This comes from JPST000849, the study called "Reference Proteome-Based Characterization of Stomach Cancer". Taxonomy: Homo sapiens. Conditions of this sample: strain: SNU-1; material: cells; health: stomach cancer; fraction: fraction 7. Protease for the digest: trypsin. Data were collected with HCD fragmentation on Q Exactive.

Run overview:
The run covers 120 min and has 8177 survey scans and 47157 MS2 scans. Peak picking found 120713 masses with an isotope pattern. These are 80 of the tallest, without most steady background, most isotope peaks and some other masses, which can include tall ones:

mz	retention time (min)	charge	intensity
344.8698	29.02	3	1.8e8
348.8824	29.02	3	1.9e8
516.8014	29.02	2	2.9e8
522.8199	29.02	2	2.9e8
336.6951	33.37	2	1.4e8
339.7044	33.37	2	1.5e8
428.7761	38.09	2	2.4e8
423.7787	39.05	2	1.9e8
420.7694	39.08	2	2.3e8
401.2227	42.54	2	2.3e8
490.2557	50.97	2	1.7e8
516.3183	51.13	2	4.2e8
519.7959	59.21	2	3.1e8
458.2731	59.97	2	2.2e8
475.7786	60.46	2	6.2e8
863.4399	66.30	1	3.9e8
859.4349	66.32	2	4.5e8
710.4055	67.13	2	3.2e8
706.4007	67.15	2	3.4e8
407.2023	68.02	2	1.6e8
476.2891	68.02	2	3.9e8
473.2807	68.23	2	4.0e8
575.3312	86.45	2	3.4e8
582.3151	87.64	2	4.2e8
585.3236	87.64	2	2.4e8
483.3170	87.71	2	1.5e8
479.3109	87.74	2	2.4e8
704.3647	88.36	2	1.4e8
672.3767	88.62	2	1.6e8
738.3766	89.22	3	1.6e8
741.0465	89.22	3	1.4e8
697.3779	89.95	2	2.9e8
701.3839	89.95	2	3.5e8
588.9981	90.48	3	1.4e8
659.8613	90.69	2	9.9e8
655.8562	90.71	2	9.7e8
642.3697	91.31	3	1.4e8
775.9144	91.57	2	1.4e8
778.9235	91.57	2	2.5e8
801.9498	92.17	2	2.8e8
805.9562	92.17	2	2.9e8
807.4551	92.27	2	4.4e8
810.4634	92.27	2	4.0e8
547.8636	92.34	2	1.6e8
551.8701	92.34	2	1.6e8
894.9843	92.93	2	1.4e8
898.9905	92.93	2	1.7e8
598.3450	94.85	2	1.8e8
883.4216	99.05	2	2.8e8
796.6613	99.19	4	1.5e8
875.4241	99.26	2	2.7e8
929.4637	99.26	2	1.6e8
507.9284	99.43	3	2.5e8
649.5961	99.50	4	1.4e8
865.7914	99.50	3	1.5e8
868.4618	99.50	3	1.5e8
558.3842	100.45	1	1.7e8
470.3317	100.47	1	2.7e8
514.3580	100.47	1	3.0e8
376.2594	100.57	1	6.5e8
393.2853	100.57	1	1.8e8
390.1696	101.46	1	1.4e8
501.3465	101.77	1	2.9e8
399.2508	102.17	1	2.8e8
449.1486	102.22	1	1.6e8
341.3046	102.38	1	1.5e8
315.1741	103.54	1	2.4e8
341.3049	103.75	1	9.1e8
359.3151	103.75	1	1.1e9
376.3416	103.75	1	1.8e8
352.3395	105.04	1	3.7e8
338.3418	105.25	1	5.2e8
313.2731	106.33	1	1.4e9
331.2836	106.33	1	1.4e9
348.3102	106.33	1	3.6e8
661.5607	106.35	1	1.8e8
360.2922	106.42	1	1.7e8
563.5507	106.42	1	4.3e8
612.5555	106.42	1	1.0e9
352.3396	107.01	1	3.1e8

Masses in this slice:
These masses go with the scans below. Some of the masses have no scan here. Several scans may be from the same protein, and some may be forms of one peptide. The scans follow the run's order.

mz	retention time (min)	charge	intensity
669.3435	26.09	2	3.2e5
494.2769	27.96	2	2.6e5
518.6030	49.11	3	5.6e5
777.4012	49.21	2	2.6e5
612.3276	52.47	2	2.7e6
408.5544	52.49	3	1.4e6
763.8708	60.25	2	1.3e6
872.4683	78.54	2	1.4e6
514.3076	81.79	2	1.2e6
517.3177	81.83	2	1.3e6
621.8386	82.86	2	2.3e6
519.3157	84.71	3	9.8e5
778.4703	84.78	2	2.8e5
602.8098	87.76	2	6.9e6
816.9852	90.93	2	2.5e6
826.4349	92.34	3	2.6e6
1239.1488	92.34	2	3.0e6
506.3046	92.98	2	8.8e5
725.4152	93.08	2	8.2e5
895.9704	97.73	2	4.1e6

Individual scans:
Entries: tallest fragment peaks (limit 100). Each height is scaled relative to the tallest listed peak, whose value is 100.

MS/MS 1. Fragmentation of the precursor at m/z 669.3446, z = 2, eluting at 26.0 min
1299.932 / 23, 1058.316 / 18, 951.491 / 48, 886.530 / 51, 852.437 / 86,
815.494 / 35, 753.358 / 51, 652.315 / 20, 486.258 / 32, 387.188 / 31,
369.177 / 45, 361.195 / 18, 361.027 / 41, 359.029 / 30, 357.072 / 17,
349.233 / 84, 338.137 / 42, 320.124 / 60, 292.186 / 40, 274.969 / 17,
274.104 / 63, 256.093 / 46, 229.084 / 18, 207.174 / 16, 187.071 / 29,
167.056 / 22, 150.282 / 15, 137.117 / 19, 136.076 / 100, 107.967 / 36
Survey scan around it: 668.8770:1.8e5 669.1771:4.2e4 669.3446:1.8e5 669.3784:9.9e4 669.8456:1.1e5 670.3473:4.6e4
What it could be:
1. DASLVVTTSGDHK[Label:13C(6)15N(2)]	confident
Peaks accounted for: y1-H2O at 137.12; b2 at 187.07; b3-H2O at 256.09; b3 at 274.10; y2 at 292.19; b4-H2O at 369.18; b4 at 387.19; b5 at 486.26; y6 at 652.32; y7 at 753.36; y8 at 852.44; y9 at 951.49

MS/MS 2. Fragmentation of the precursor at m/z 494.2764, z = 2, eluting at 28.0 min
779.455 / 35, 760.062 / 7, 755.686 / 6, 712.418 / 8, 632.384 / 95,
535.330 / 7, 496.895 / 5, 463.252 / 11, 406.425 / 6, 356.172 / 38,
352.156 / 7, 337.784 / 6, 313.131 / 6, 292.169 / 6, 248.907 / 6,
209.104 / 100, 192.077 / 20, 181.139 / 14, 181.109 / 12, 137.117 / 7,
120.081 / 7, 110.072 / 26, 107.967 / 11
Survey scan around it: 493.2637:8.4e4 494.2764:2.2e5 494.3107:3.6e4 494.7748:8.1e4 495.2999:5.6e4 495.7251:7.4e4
What it could be:
1. AHFPGPVTR[Label:13C(6)]	confident
Peaks accounted for: Imm-H at 110.07; Imm-F at 120.08; a2 at 181.11; y1 at 181.14; b2 at 209.10; b3 at 356.17; y5 at 535.33; y6 at 632.38; y7 at 779.46

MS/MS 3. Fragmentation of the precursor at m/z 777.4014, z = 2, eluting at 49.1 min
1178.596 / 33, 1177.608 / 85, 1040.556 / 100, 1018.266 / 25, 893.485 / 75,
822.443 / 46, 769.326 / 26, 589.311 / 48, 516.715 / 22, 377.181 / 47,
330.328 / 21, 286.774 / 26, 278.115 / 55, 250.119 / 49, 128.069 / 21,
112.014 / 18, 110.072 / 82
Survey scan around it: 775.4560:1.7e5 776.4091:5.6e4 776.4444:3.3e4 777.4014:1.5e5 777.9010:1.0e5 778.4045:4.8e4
What it could be:
1. NYVHFAATQVQNR[Label:13C(6)]	probable
Peaks accounted for: Imm-H at 110.07; a2 at 250.12; b2 at 278.12; b3 at 377.18; y10++ at 589.31; y7 at 822.44; y8 at 893.49; y9 at 1040.56; y10 at 1177.61

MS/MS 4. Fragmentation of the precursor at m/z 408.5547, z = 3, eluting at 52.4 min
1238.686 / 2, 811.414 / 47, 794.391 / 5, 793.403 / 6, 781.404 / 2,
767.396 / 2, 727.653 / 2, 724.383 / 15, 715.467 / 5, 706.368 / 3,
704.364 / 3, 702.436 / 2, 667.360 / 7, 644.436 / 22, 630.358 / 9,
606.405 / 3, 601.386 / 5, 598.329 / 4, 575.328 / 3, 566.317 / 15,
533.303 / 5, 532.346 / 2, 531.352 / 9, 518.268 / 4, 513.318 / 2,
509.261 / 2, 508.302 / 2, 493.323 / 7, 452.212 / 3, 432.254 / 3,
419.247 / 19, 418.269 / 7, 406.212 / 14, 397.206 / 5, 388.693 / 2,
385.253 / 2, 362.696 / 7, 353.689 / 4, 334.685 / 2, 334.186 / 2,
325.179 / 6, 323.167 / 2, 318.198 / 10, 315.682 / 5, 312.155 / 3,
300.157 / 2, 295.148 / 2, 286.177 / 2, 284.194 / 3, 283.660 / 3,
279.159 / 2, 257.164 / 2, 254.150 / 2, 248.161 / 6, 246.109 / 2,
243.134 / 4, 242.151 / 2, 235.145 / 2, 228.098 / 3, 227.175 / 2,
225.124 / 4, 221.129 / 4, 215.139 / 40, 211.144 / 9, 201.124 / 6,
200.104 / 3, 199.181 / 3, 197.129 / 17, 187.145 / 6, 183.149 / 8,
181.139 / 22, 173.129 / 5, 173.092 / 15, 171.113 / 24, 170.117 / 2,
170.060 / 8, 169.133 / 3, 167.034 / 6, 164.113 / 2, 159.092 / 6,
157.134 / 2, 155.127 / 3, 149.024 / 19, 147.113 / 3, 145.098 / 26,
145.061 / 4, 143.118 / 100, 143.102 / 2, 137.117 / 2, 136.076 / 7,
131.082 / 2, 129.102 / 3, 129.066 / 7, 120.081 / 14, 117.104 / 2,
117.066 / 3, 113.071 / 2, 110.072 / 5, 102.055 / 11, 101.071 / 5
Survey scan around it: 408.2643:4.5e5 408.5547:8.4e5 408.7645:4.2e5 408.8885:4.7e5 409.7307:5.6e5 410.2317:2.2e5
What it could be:
1. GLEISGTFTHR[Label:13C(6)]	confident
Peaks accounted for: Imm-E at 102.06; Imm-H at 110.07; int SG-CO at 117.07; Imm-F at 120.08; a2 at 143.12; int SG at 145.06; y1-NH3 at 164.11; b2 at 171.11; y1 at 181.14; y3-H2O++ at 201.12; int LE-CO at 215.14; int LE-H2O at 225.12; int SGT-H2O at 228.10; int LE at 243.13; int SGT at 246.11; y4++ at 283.66; b3 at 300.16; y2 at 318.20; y5-H2O++ at 325.18; y5++ at 334.19; y6-H2O++ at 353.69; y6++ at 362.70; y7-H2O++ at 397.21; y7++ at 406.21; y3 at 419.25; y9-H2O++ at 518.27; y4 at 566.32; y5 at 667.36; y6-H2O at 706.37; y6 at 724.38; y7-H2O at 793.40; y7-NH3 at 794.39; y7 at 811.41

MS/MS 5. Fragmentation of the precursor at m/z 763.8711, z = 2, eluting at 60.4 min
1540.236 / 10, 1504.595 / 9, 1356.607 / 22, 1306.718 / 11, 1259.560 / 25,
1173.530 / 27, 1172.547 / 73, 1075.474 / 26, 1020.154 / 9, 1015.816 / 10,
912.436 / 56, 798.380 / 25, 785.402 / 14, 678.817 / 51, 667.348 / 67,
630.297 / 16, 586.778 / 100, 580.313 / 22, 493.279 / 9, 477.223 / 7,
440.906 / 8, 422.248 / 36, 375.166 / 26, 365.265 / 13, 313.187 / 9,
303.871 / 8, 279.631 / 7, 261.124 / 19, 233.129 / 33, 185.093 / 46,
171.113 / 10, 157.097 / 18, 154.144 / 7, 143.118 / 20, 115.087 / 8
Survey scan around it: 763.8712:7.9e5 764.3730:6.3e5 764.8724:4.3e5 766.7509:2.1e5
What it could be:
1. GLPSPYNMSSAPGSR[Label:13C(6)]	confident
Peaks accounted for: a2 at 143.12; int PS-CO at 157.10; b2 at 171.11; int PS at 185.09; int PY-CO at 233.13; int PY at 261.12; int PYN at 375.17; y4 at 422.25; y5 at 493.28; y6 at 580.31; y11++ at 586.78; y12++ at 630.30; y7 at 667.35; y13++ at 678.82; y8 at 798.38; y9 at 912.44; y10 at 1075.47; y11 at 1172.55; b13 at 1259.56; y13 at 1356.61

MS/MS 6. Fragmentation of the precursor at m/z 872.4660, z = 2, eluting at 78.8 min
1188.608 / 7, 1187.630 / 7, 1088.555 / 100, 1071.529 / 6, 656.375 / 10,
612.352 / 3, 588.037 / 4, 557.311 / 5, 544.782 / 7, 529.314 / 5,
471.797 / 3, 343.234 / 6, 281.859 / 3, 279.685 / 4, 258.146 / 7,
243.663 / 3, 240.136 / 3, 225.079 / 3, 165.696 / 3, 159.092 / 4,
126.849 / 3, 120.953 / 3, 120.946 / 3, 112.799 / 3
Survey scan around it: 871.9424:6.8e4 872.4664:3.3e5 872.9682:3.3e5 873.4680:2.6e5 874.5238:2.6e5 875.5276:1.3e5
What it could be:
1. LGSLWVPGGQGGSGNPVR[Label:13C(6)]	possible
Peaks accounted for: Imm-W at 159.09; b3-H2O at 240.14; b3 at 258.15; a5 at 529.31; y12++ at 544.78; b5 at 557.31; b6 at 656.38; y12-NH3 at 1071.53; y12 at 1088.56; y13 at 1187.63

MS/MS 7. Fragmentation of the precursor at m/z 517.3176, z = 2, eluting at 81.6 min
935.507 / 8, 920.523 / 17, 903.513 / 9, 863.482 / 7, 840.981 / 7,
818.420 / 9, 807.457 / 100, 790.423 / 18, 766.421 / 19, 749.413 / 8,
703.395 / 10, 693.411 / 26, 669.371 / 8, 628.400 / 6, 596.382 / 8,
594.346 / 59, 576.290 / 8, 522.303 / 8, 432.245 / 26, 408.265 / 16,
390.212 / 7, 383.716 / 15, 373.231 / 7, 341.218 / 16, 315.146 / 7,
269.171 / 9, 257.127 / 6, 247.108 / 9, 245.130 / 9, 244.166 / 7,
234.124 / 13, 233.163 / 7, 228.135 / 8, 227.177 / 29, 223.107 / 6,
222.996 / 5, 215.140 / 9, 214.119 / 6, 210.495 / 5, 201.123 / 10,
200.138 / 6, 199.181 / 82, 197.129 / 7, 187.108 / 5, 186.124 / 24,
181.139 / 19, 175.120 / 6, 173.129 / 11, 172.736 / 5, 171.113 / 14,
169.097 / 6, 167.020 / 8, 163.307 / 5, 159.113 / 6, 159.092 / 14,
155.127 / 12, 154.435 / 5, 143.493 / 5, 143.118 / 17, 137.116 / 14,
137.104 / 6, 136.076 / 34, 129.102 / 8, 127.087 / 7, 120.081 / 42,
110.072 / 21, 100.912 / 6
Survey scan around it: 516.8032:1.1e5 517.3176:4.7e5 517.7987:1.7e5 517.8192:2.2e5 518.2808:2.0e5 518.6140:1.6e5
What it could be:
1. LLNVWQVR[Label:13C(6)]	confident
Peaks accounted for: Imm-W at 159.09; y1 at 181.14; int NV-CO at 186.12; a2 at 199.18; int LN-CO at 200.14; int NV at 214.12; b2 at 227.18; int LN at 228.14; int WQ at 315.15; b3 at 341.22; y3 at 408.27; y4 at 594.35; y5 at 693.41; y6-NH3 at 790.42; y6 at 807.46; y7-NH3 at 903.51

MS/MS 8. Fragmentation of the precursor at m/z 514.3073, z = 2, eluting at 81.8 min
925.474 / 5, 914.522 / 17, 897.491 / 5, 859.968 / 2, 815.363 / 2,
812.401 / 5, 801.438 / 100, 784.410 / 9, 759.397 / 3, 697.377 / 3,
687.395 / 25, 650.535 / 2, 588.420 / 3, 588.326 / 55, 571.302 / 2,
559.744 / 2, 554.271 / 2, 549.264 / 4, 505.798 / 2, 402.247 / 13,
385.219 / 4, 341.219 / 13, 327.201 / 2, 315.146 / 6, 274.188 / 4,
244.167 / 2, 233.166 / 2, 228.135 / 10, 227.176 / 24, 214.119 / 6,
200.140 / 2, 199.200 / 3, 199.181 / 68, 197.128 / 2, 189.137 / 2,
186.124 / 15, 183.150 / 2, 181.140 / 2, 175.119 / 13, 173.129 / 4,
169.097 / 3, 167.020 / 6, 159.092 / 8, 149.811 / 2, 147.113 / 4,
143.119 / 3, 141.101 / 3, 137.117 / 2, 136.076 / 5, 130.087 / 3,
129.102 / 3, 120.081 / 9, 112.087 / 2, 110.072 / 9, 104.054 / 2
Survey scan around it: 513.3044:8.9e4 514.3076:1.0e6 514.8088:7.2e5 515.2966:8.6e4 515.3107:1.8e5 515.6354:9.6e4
Against scan 7, the neutral mass is about 6.02 Da lighter. The peaks in common include that scan's b2 and b3. Shifted by that mass: that scan's y1 to 175.12, y3 to 402.25, y4 to 588.33, y5 to 687.40, y6 to 801.44.
What it could be:
1. LLNVWQVR	confident
Peaks accounted for: Imm-R-NH3 at 112.09; Imm-W at 159.09; y1 at 175.12; int NV-CO at 186.12; a2 at 199.18; int LN-CO at 200.14; int NV at 214.12; b2 at 227.18; int LN at 228.14; y2 at 274.19; int WQ at 315.15; int LNV at 327.20; b3 at 341.22; y3-NH3 at 385.22; y3 at 402.25; precursor-NH3++ at 505.80; y4-NH3 at 571.30; y4 at 588.33; y5 at 687.40; y6-NH3 at 784.41; y6 at 801.44; y7-NH3 at 897.49; y7 at 914.52

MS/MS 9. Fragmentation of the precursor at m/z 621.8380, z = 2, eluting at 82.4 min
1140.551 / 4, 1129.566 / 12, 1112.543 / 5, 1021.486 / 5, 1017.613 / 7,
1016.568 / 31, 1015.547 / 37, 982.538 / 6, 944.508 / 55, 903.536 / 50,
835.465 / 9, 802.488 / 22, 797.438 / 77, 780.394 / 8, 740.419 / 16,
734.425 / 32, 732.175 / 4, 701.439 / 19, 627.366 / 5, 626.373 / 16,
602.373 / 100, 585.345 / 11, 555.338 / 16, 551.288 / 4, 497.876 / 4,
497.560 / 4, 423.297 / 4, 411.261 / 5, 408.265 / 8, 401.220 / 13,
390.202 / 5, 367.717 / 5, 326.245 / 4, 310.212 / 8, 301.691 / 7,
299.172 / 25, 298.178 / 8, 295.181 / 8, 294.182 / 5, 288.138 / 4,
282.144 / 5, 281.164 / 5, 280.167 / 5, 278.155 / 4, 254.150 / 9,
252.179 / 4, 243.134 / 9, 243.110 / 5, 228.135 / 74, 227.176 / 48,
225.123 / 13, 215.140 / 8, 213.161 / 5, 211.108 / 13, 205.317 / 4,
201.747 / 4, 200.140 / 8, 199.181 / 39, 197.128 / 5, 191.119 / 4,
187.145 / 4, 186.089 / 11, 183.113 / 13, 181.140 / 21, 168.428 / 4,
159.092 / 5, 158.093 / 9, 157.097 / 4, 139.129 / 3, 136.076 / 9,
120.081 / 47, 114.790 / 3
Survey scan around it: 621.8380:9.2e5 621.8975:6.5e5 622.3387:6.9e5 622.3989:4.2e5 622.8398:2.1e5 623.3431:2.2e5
What it could be:
1. LNAFGNAFLNR[Label:13C(6)]	confident
Peaks accounted for: Imm-F at 120.08; int NA-CO at 158.09; y1 at 181.14; int NA at 186.09; a2 at 200.14; b2-NH3 at 211.11; b2 at 228.14; int GNA at 243.11; y2-NH3 at 278.16; b3-H2O at 281.16; b3-NH3 at 282.14; y2 at 295.18; b3 at 299.17; y3 at 408.27; y4 at 555.34; y5 at 626.37; y6 at 740.42; y7 at 797.44; y8 at 944.51; y9 at 1015.55

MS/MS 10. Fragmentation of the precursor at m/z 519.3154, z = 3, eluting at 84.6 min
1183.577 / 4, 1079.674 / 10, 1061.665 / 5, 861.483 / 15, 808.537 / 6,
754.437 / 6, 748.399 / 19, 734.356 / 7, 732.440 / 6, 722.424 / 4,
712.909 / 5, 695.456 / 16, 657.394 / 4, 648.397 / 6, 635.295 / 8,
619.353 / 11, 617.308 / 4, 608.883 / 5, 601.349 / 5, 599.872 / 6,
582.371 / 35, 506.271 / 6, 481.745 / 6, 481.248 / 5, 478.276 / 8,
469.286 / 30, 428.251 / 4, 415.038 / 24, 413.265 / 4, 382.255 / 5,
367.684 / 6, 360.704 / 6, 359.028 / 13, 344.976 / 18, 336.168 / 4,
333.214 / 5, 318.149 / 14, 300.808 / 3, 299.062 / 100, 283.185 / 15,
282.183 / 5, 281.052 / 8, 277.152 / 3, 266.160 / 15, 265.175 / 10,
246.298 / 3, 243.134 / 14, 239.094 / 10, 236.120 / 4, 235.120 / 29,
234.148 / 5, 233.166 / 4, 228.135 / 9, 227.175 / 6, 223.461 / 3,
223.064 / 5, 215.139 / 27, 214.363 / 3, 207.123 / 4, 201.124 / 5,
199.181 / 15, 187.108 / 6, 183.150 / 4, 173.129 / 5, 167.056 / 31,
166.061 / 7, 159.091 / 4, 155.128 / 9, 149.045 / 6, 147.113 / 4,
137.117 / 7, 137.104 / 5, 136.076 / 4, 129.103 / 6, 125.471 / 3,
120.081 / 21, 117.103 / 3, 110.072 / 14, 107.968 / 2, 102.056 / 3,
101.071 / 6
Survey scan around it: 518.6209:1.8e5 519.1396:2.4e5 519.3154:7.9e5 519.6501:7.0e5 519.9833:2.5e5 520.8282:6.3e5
What it could be:
1. IEPHTGLLLLSVQK[Label:13C(6)15N(2)]	confident
Peaks accounted for: Imm-Q at 101.07; Imm-E at 102.06; Imm-H at 110.07; y1-H2O at 137.12; y1 at 155.13; a2 at 215.14; b2 at 243.13; y2-H2O at 265.18; y2-NH3 at 266.16; y2 at 283.19; int PHT at 336.17; y3 at 382.26; int LSVQ at 428.25; y4 at 469.29; int PHTGL at 506.27; y5 at 582.37; y11-H2O++ at 599.87; y11++ at 608.88; b6-H2O at 617.31; int PHTGLL at 619.35; y12-H2O++ at 648.40; y6 at 695.46; b7 at 748.40; y7 at 808.54; b8 at 861.48

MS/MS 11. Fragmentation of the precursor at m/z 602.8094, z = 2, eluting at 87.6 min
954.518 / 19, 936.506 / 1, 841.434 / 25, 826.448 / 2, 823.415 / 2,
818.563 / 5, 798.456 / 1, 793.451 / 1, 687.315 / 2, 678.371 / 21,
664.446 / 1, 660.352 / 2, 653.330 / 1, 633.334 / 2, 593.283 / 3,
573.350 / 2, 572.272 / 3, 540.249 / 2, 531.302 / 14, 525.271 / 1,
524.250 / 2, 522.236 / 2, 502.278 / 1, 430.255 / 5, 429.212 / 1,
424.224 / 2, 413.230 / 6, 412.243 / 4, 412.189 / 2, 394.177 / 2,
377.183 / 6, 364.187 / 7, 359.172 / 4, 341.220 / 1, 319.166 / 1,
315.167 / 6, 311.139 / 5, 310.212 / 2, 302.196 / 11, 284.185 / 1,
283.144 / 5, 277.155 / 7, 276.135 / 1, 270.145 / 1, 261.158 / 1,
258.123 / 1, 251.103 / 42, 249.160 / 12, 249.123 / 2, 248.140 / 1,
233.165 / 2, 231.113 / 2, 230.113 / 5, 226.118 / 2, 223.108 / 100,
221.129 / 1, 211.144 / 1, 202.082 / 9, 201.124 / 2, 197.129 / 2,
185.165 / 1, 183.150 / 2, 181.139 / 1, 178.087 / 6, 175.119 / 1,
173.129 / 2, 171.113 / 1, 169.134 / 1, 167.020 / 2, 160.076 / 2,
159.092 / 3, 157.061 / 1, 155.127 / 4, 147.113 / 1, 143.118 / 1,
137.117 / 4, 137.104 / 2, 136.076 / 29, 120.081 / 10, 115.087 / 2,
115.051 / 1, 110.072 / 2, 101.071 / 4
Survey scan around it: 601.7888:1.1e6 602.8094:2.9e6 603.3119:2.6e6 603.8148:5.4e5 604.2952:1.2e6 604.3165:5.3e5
What it could be:
1. SYLYFTQFK[Label:13C(6)15N(2)]	confident
Peaks accounted for: Imm-Q at 101.07; Imm-F at 120.08; Imm-Y at 136.08; y1-H2O at 137.12; y1 at 155.13; int FT-CO at 221.13; a2 at 223.11; int TQ at 230.11; int FT-H2O at 231.11; int QF-CO at 248.14; int FT at 249.12; int YL-CO at 249.16; b2 at 251.10; int QF at 276.14; int YL at 277.16; int YF-CO at 283.14; y2-H2O at 284.19; y2 at 302.20; int YF at 311.14; int FTQ-H2O at 359.17; b3 at 364.19; int FTQ at 377.18; int YFT-H2O at 394.18; int YFT at 412.19; y3-H2O at 412.24; y3-NH3 at 413.23; int LYF at 424.22; y3 at 430.26; int FTQF at 524.25; int LYFT at 525.27; y4 at 531.30; int YFTQ at 540.25; y5 at 678.37; y6 at 841.43; y7-H2O at 936.51; y7 at 954.52

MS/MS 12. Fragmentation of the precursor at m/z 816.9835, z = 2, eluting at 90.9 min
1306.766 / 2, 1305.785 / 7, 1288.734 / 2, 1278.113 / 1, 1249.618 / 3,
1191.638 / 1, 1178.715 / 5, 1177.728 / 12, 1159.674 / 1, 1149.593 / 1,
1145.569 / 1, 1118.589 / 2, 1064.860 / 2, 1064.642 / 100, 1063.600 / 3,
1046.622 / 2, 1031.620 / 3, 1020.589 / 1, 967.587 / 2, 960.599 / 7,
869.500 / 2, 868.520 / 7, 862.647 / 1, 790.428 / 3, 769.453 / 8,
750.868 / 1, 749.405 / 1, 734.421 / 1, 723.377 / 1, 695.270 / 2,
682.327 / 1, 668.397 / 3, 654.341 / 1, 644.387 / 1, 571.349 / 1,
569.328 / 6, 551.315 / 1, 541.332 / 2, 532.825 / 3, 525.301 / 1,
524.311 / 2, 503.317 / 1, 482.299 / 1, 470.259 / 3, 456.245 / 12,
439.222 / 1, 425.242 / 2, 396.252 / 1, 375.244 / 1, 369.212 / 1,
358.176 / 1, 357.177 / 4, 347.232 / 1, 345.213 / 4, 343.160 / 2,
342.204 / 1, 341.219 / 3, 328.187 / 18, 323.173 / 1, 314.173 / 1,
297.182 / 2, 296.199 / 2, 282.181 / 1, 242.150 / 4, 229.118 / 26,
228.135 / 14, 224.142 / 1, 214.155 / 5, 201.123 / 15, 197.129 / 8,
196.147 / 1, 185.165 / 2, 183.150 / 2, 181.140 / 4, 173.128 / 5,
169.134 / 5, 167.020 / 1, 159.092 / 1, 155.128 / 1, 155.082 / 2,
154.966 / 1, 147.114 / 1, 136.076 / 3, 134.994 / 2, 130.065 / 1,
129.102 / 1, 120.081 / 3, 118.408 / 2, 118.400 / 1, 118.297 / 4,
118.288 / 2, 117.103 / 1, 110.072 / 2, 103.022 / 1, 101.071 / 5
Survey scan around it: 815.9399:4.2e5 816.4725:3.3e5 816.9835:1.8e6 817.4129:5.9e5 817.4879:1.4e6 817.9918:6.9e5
What it could be:
1. DLVQLPVVTSSTIVR[Label:13C(6)]	confident
Peaks accounted for: Imm-Q at 101.07; int PV-CO at 169.13; y1 at 181.14; int PV at 197.13; a2 at 201.12; int QL-CO at 214.16; int VQ at 228.14; b2 at 229.12; int QL at 242.15; int PVV at 296.20; b3 at 328.19; int LVQ at 341.22; b4-NH3 at 439.22; b4 at 456.25; y10-NH3++ at 524.31; y10++ at 532.83; a5 at 541.33; b5-H2O at 551.32; b5 at 569.33; y12-H2O++ at 644.39; y6 at 668.40; y7 at 769.45; y8 at 868.52; y9 at 967.59; y10-H2O at 1046.62; y10 at 1064.64; y11 at 1177.73; y12 at 1305.79

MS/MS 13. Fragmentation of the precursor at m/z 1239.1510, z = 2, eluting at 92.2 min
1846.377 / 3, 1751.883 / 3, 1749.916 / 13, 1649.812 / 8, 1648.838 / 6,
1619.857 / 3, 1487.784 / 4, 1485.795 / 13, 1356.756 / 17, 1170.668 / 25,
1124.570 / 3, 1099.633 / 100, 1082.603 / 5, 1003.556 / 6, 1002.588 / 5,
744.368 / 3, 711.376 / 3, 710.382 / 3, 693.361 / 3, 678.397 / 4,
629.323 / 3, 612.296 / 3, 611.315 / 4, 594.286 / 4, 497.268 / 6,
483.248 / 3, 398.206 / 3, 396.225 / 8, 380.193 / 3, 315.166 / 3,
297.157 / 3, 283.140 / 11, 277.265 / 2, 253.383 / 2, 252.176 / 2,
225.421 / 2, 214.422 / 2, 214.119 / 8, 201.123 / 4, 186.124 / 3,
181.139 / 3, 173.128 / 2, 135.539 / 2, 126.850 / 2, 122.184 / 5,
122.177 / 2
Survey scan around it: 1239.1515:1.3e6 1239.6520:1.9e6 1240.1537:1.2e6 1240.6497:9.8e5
What it could be:
1. NVSINTVTYEWAPPVQNQALAR[Label:13C(6)]	confident
Peaks accounted for: int SI-CO at 173.13; y1 at 181.14; a2 at 186.12; int SI at 201.12; b2 at 214.12; y2 at 252.18; b3-H2O at 283.14; int SIN-H2O at 297.16; int SIN at 315.17; b4-H2O at 396.23; b6-H2O at 611.32; b6-NH3 at 612.30; b6 at 629.32; y6 at 678.40; b7-H2O at 710.38; b7-NH3 at 711.38; y9 at 1002.59; y10-NH3 at 1082.60; y10 at 1099.63; y11 at 1170.67; y12 at 1356.76; y13 at 1485.80; y14 at 1648.84; y15 at 1749.92

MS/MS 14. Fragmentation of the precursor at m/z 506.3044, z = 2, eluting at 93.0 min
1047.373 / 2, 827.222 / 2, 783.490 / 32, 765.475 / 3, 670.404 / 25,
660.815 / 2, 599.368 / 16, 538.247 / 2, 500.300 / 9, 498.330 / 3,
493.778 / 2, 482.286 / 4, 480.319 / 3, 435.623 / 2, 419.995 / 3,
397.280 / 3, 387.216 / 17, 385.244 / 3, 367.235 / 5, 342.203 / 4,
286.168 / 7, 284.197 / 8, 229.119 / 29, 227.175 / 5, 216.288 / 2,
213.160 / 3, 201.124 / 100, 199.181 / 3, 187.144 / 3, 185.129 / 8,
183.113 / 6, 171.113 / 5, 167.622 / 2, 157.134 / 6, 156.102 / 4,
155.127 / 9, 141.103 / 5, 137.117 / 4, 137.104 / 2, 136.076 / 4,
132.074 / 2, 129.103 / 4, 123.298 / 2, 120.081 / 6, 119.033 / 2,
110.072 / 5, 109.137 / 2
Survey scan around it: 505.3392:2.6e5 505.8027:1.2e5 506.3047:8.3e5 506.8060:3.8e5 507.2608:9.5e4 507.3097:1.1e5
What it could be:
1. DILAVLTMK[Label:13C(6)15N(2)]	confident
Peaks accounted for: y1-H2O at 137.12; y1 at 155.13; int LA-CO at 157.13; int AV at 171.11; int LA at 185.13; int IL-CO at 199.18; a2 at 201.12; int VL at 213.16; int IL at 227.18; b2 at 229.12; int LAV at 284.20; y2 at 286.17; b3 at 342.20; int AVLT at 385.24; y3 at 387.22; int ILAV at 397.28; y4-H2O at 482.29; y4 at 500.30; y5 at 599.37; y6 at 670.40; y7-H2O at 765.48; y7 at 783.49

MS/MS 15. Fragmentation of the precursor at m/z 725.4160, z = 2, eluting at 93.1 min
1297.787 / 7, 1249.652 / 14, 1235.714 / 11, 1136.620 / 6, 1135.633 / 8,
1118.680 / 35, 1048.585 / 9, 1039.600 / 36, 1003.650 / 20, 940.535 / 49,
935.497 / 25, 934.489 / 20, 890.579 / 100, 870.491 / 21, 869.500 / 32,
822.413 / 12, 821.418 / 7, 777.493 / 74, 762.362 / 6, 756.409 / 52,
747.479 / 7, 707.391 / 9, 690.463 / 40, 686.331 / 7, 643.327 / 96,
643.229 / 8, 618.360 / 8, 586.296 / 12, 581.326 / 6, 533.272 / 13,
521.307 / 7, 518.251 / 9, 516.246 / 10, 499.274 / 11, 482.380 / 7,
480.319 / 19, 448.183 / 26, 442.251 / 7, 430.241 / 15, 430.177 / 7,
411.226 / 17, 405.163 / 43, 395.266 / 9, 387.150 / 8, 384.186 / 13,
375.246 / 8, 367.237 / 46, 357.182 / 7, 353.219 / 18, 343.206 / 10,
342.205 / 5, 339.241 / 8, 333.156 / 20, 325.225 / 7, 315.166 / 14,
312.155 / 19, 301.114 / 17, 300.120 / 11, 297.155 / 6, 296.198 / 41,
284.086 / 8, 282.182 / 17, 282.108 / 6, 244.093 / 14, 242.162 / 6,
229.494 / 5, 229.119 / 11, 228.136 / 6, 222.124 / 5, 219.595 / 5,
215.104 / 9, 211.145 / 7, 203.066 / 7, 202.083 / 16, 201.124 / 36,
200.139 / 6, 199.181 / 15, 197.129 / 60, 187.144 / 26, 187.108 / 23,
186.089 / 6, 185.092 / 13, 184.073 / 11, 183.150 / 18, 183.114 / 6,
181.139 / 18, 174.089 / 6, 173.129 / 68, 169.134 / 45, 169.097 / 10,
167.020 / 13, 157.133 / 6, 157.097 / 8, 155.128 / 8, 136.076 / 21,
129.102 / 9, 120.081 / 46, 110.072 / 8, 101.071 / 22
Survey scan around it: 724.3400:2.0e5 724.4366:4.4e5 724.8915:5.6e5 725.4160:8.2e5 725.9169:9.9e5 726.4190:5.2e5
What it could be:
1. DVPVVAILGSGGGFR[Label:13C(6)]	confident
Peaks accounted for: Imm-F at 120.08; y1 at 181.14; int GSG-H2O at 184.07; a2 at 187.11; int GSG at 202.08; b2 at 215.10; int VPV at 296.20; b3 at 312.16; int LGSG at 315.17; int PVVA at 367.24; int VPVV at 395.27; b4 at 411.23; y4 at 442.25; int PVVAI at 480.32; y5 at 499.27; b6 at 581.33; y6 at 586.30; y13++ at 618.36; y7 at 643.33; y8 at 756.41; y9 at 869.50; y10 at 940.54; y11 at 1039.60; y13 at 1235.71

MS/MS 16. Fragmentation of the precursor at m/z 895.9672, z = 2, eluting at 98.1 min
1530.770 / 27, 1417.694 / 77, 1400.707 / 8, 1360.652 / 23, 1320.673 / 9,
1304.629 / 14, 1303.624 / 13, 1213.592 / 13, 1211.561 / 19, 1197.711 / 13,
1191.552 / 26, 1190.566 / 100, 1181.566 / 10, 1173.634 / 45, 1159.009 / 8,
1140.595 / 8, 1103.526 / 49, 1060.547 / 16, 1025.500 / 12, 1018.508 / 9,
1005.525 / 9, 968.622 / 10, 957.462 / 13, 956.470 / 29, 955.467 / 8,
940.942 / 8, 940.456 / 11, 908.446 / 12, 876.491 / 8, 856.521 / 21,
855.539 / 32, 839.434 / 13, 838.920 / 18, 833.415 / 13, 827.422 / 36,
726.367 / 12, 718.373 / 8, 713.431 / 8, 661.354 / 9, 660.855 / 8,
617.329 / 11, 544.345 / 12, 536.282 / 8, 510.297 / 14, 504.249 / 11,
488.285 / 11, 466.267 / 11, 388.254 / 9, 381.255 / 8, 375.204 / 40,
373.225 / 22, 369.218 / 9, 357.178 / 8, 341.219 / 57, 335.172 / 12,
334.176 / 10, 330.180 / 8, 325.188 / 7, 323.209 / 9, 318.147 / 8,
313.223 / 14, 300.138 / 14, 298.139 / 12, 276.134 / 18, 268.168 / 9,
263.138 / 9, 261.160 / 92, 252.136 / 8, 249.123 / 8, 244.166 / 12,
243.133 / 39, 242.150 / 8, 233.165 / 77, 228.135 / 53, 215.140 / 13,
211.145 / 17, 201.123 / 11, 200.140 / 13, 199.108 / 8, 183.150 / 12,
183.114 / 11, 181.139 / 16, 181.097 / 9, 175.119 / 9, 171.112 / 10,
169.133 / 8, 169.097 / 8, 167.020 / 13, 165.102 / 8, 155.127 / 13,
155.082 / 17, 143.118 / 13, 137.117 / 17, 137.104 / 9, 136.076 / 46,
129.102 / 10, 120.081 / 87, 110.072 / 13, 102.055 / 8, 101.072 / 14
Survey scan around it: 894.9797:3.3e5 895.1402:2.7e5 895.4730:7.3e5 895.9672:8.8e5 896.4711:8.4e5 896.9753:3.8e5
What it could be:
1. LFIGGLSFETTDESLR[Label:13C(6)]	confident
Peaks accounted for: Imm-E at 102.06; Imm-F at 120.08; y1 at 181.14; int IGG at 228.14; a2 at 233.17; b2 at 261.16; int IGGL at 341.22; int FIGG at 375.20; y3 at 381.26; b5 at 488.29; y4 at 510.30; y6 at 726.37; y7 at 827.42; y15++ at 839.43; y8 at 956.47; y9 at 1103.53; y10 at 1190.57; y11 at 1303.62; y11 isotope at 1304.63; y12 at 1360.65; y13 at 1417.69; y14 at 1530.77

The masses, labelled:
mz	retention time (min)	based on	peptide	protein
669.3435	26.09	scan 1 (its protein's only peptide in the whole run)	DASLVVTTSGDHK[Label:13C(6)15N(2)]	AAMP (rests on one peptide)
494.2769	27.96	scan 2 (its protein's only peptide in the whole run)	AHFPGPVTR[Label:13C(6)]	IRGQ (rests on one peptide)
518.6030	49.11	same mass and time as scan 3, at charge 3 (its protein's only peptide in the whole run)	NYVHFAATQVQNR[Label:13C(6)]	TRIM33 (rests on one peptide)
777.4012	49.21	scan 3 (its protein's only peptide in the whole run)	NYVHFAATQVQNR[Label:13C(6)]	TRIM33 (rests on one peptide)
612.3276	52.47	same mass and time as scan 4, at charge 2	GLEISGTFTHR[Label:13C(6)]	AP2B1
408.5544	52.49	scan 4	GLEISGTFTHR[Label:13C(6)]	AP2B1
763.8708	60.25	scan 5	GLPSPYNMSSAPGSR[Label:13C(6)]	DSP
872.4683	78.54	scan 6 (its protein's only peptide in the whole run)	LGSLWVPGGQGGSGNPVR[Label:13C(6)] (uncertain)	TAP1, if the peptide is right (rests on one peptide)
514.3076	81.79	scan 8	LLNVWQVR	WDR43
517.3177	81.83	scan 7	LLNVWQVR[Label:13C(6)]	WDR43
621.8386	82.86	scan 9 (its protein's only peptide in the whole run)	LNAFGNAFLNR[Label:13C(6)]	EHD3 (or a close relative) (rests on one peptide)
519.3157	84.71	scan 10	IEPHTGLLLLSVQK[Label:13C(6)15N(2)]	DSP
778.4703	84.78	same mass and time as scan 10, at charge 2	IEPHTGLLLLSVQK[Label:13C(6)15N(2)]	DSP
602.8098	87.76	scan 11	SYLYFTQFK[Label:13C(6)15N(2)]	MYDGF
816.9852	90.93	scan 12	DLVQLPVVTSSTIVR[Label:13C(6)]	SEC24A
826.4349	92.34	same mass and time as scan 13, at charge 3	NVSINTVTYEWAPPVQNQALAR[Label:13C(6)]	TES
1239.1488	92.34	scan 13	NVSINTVTYEWAPPVQNQALAR[Label:13C(6)]	TES
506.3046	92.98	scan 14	DILAVLTMK[Label:13C(6)15N(2)]	HSPA14
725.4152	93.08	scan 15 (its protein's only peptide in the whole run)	DVPVVAILGSGGGFR[Label:13C(6)]	PLA2G4A (rests on one peptide)
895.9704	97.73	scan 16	LFIGGLSFETTDESLR[Label:13C(6)]	HNRNPA1 (or a close relative)

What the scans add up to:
- Scans 5 and 10: 2 peptides of Desmoplakin (DSP, P15924). These scans cover residues 2192-2205 and 2812-2826 of its 2871 residues.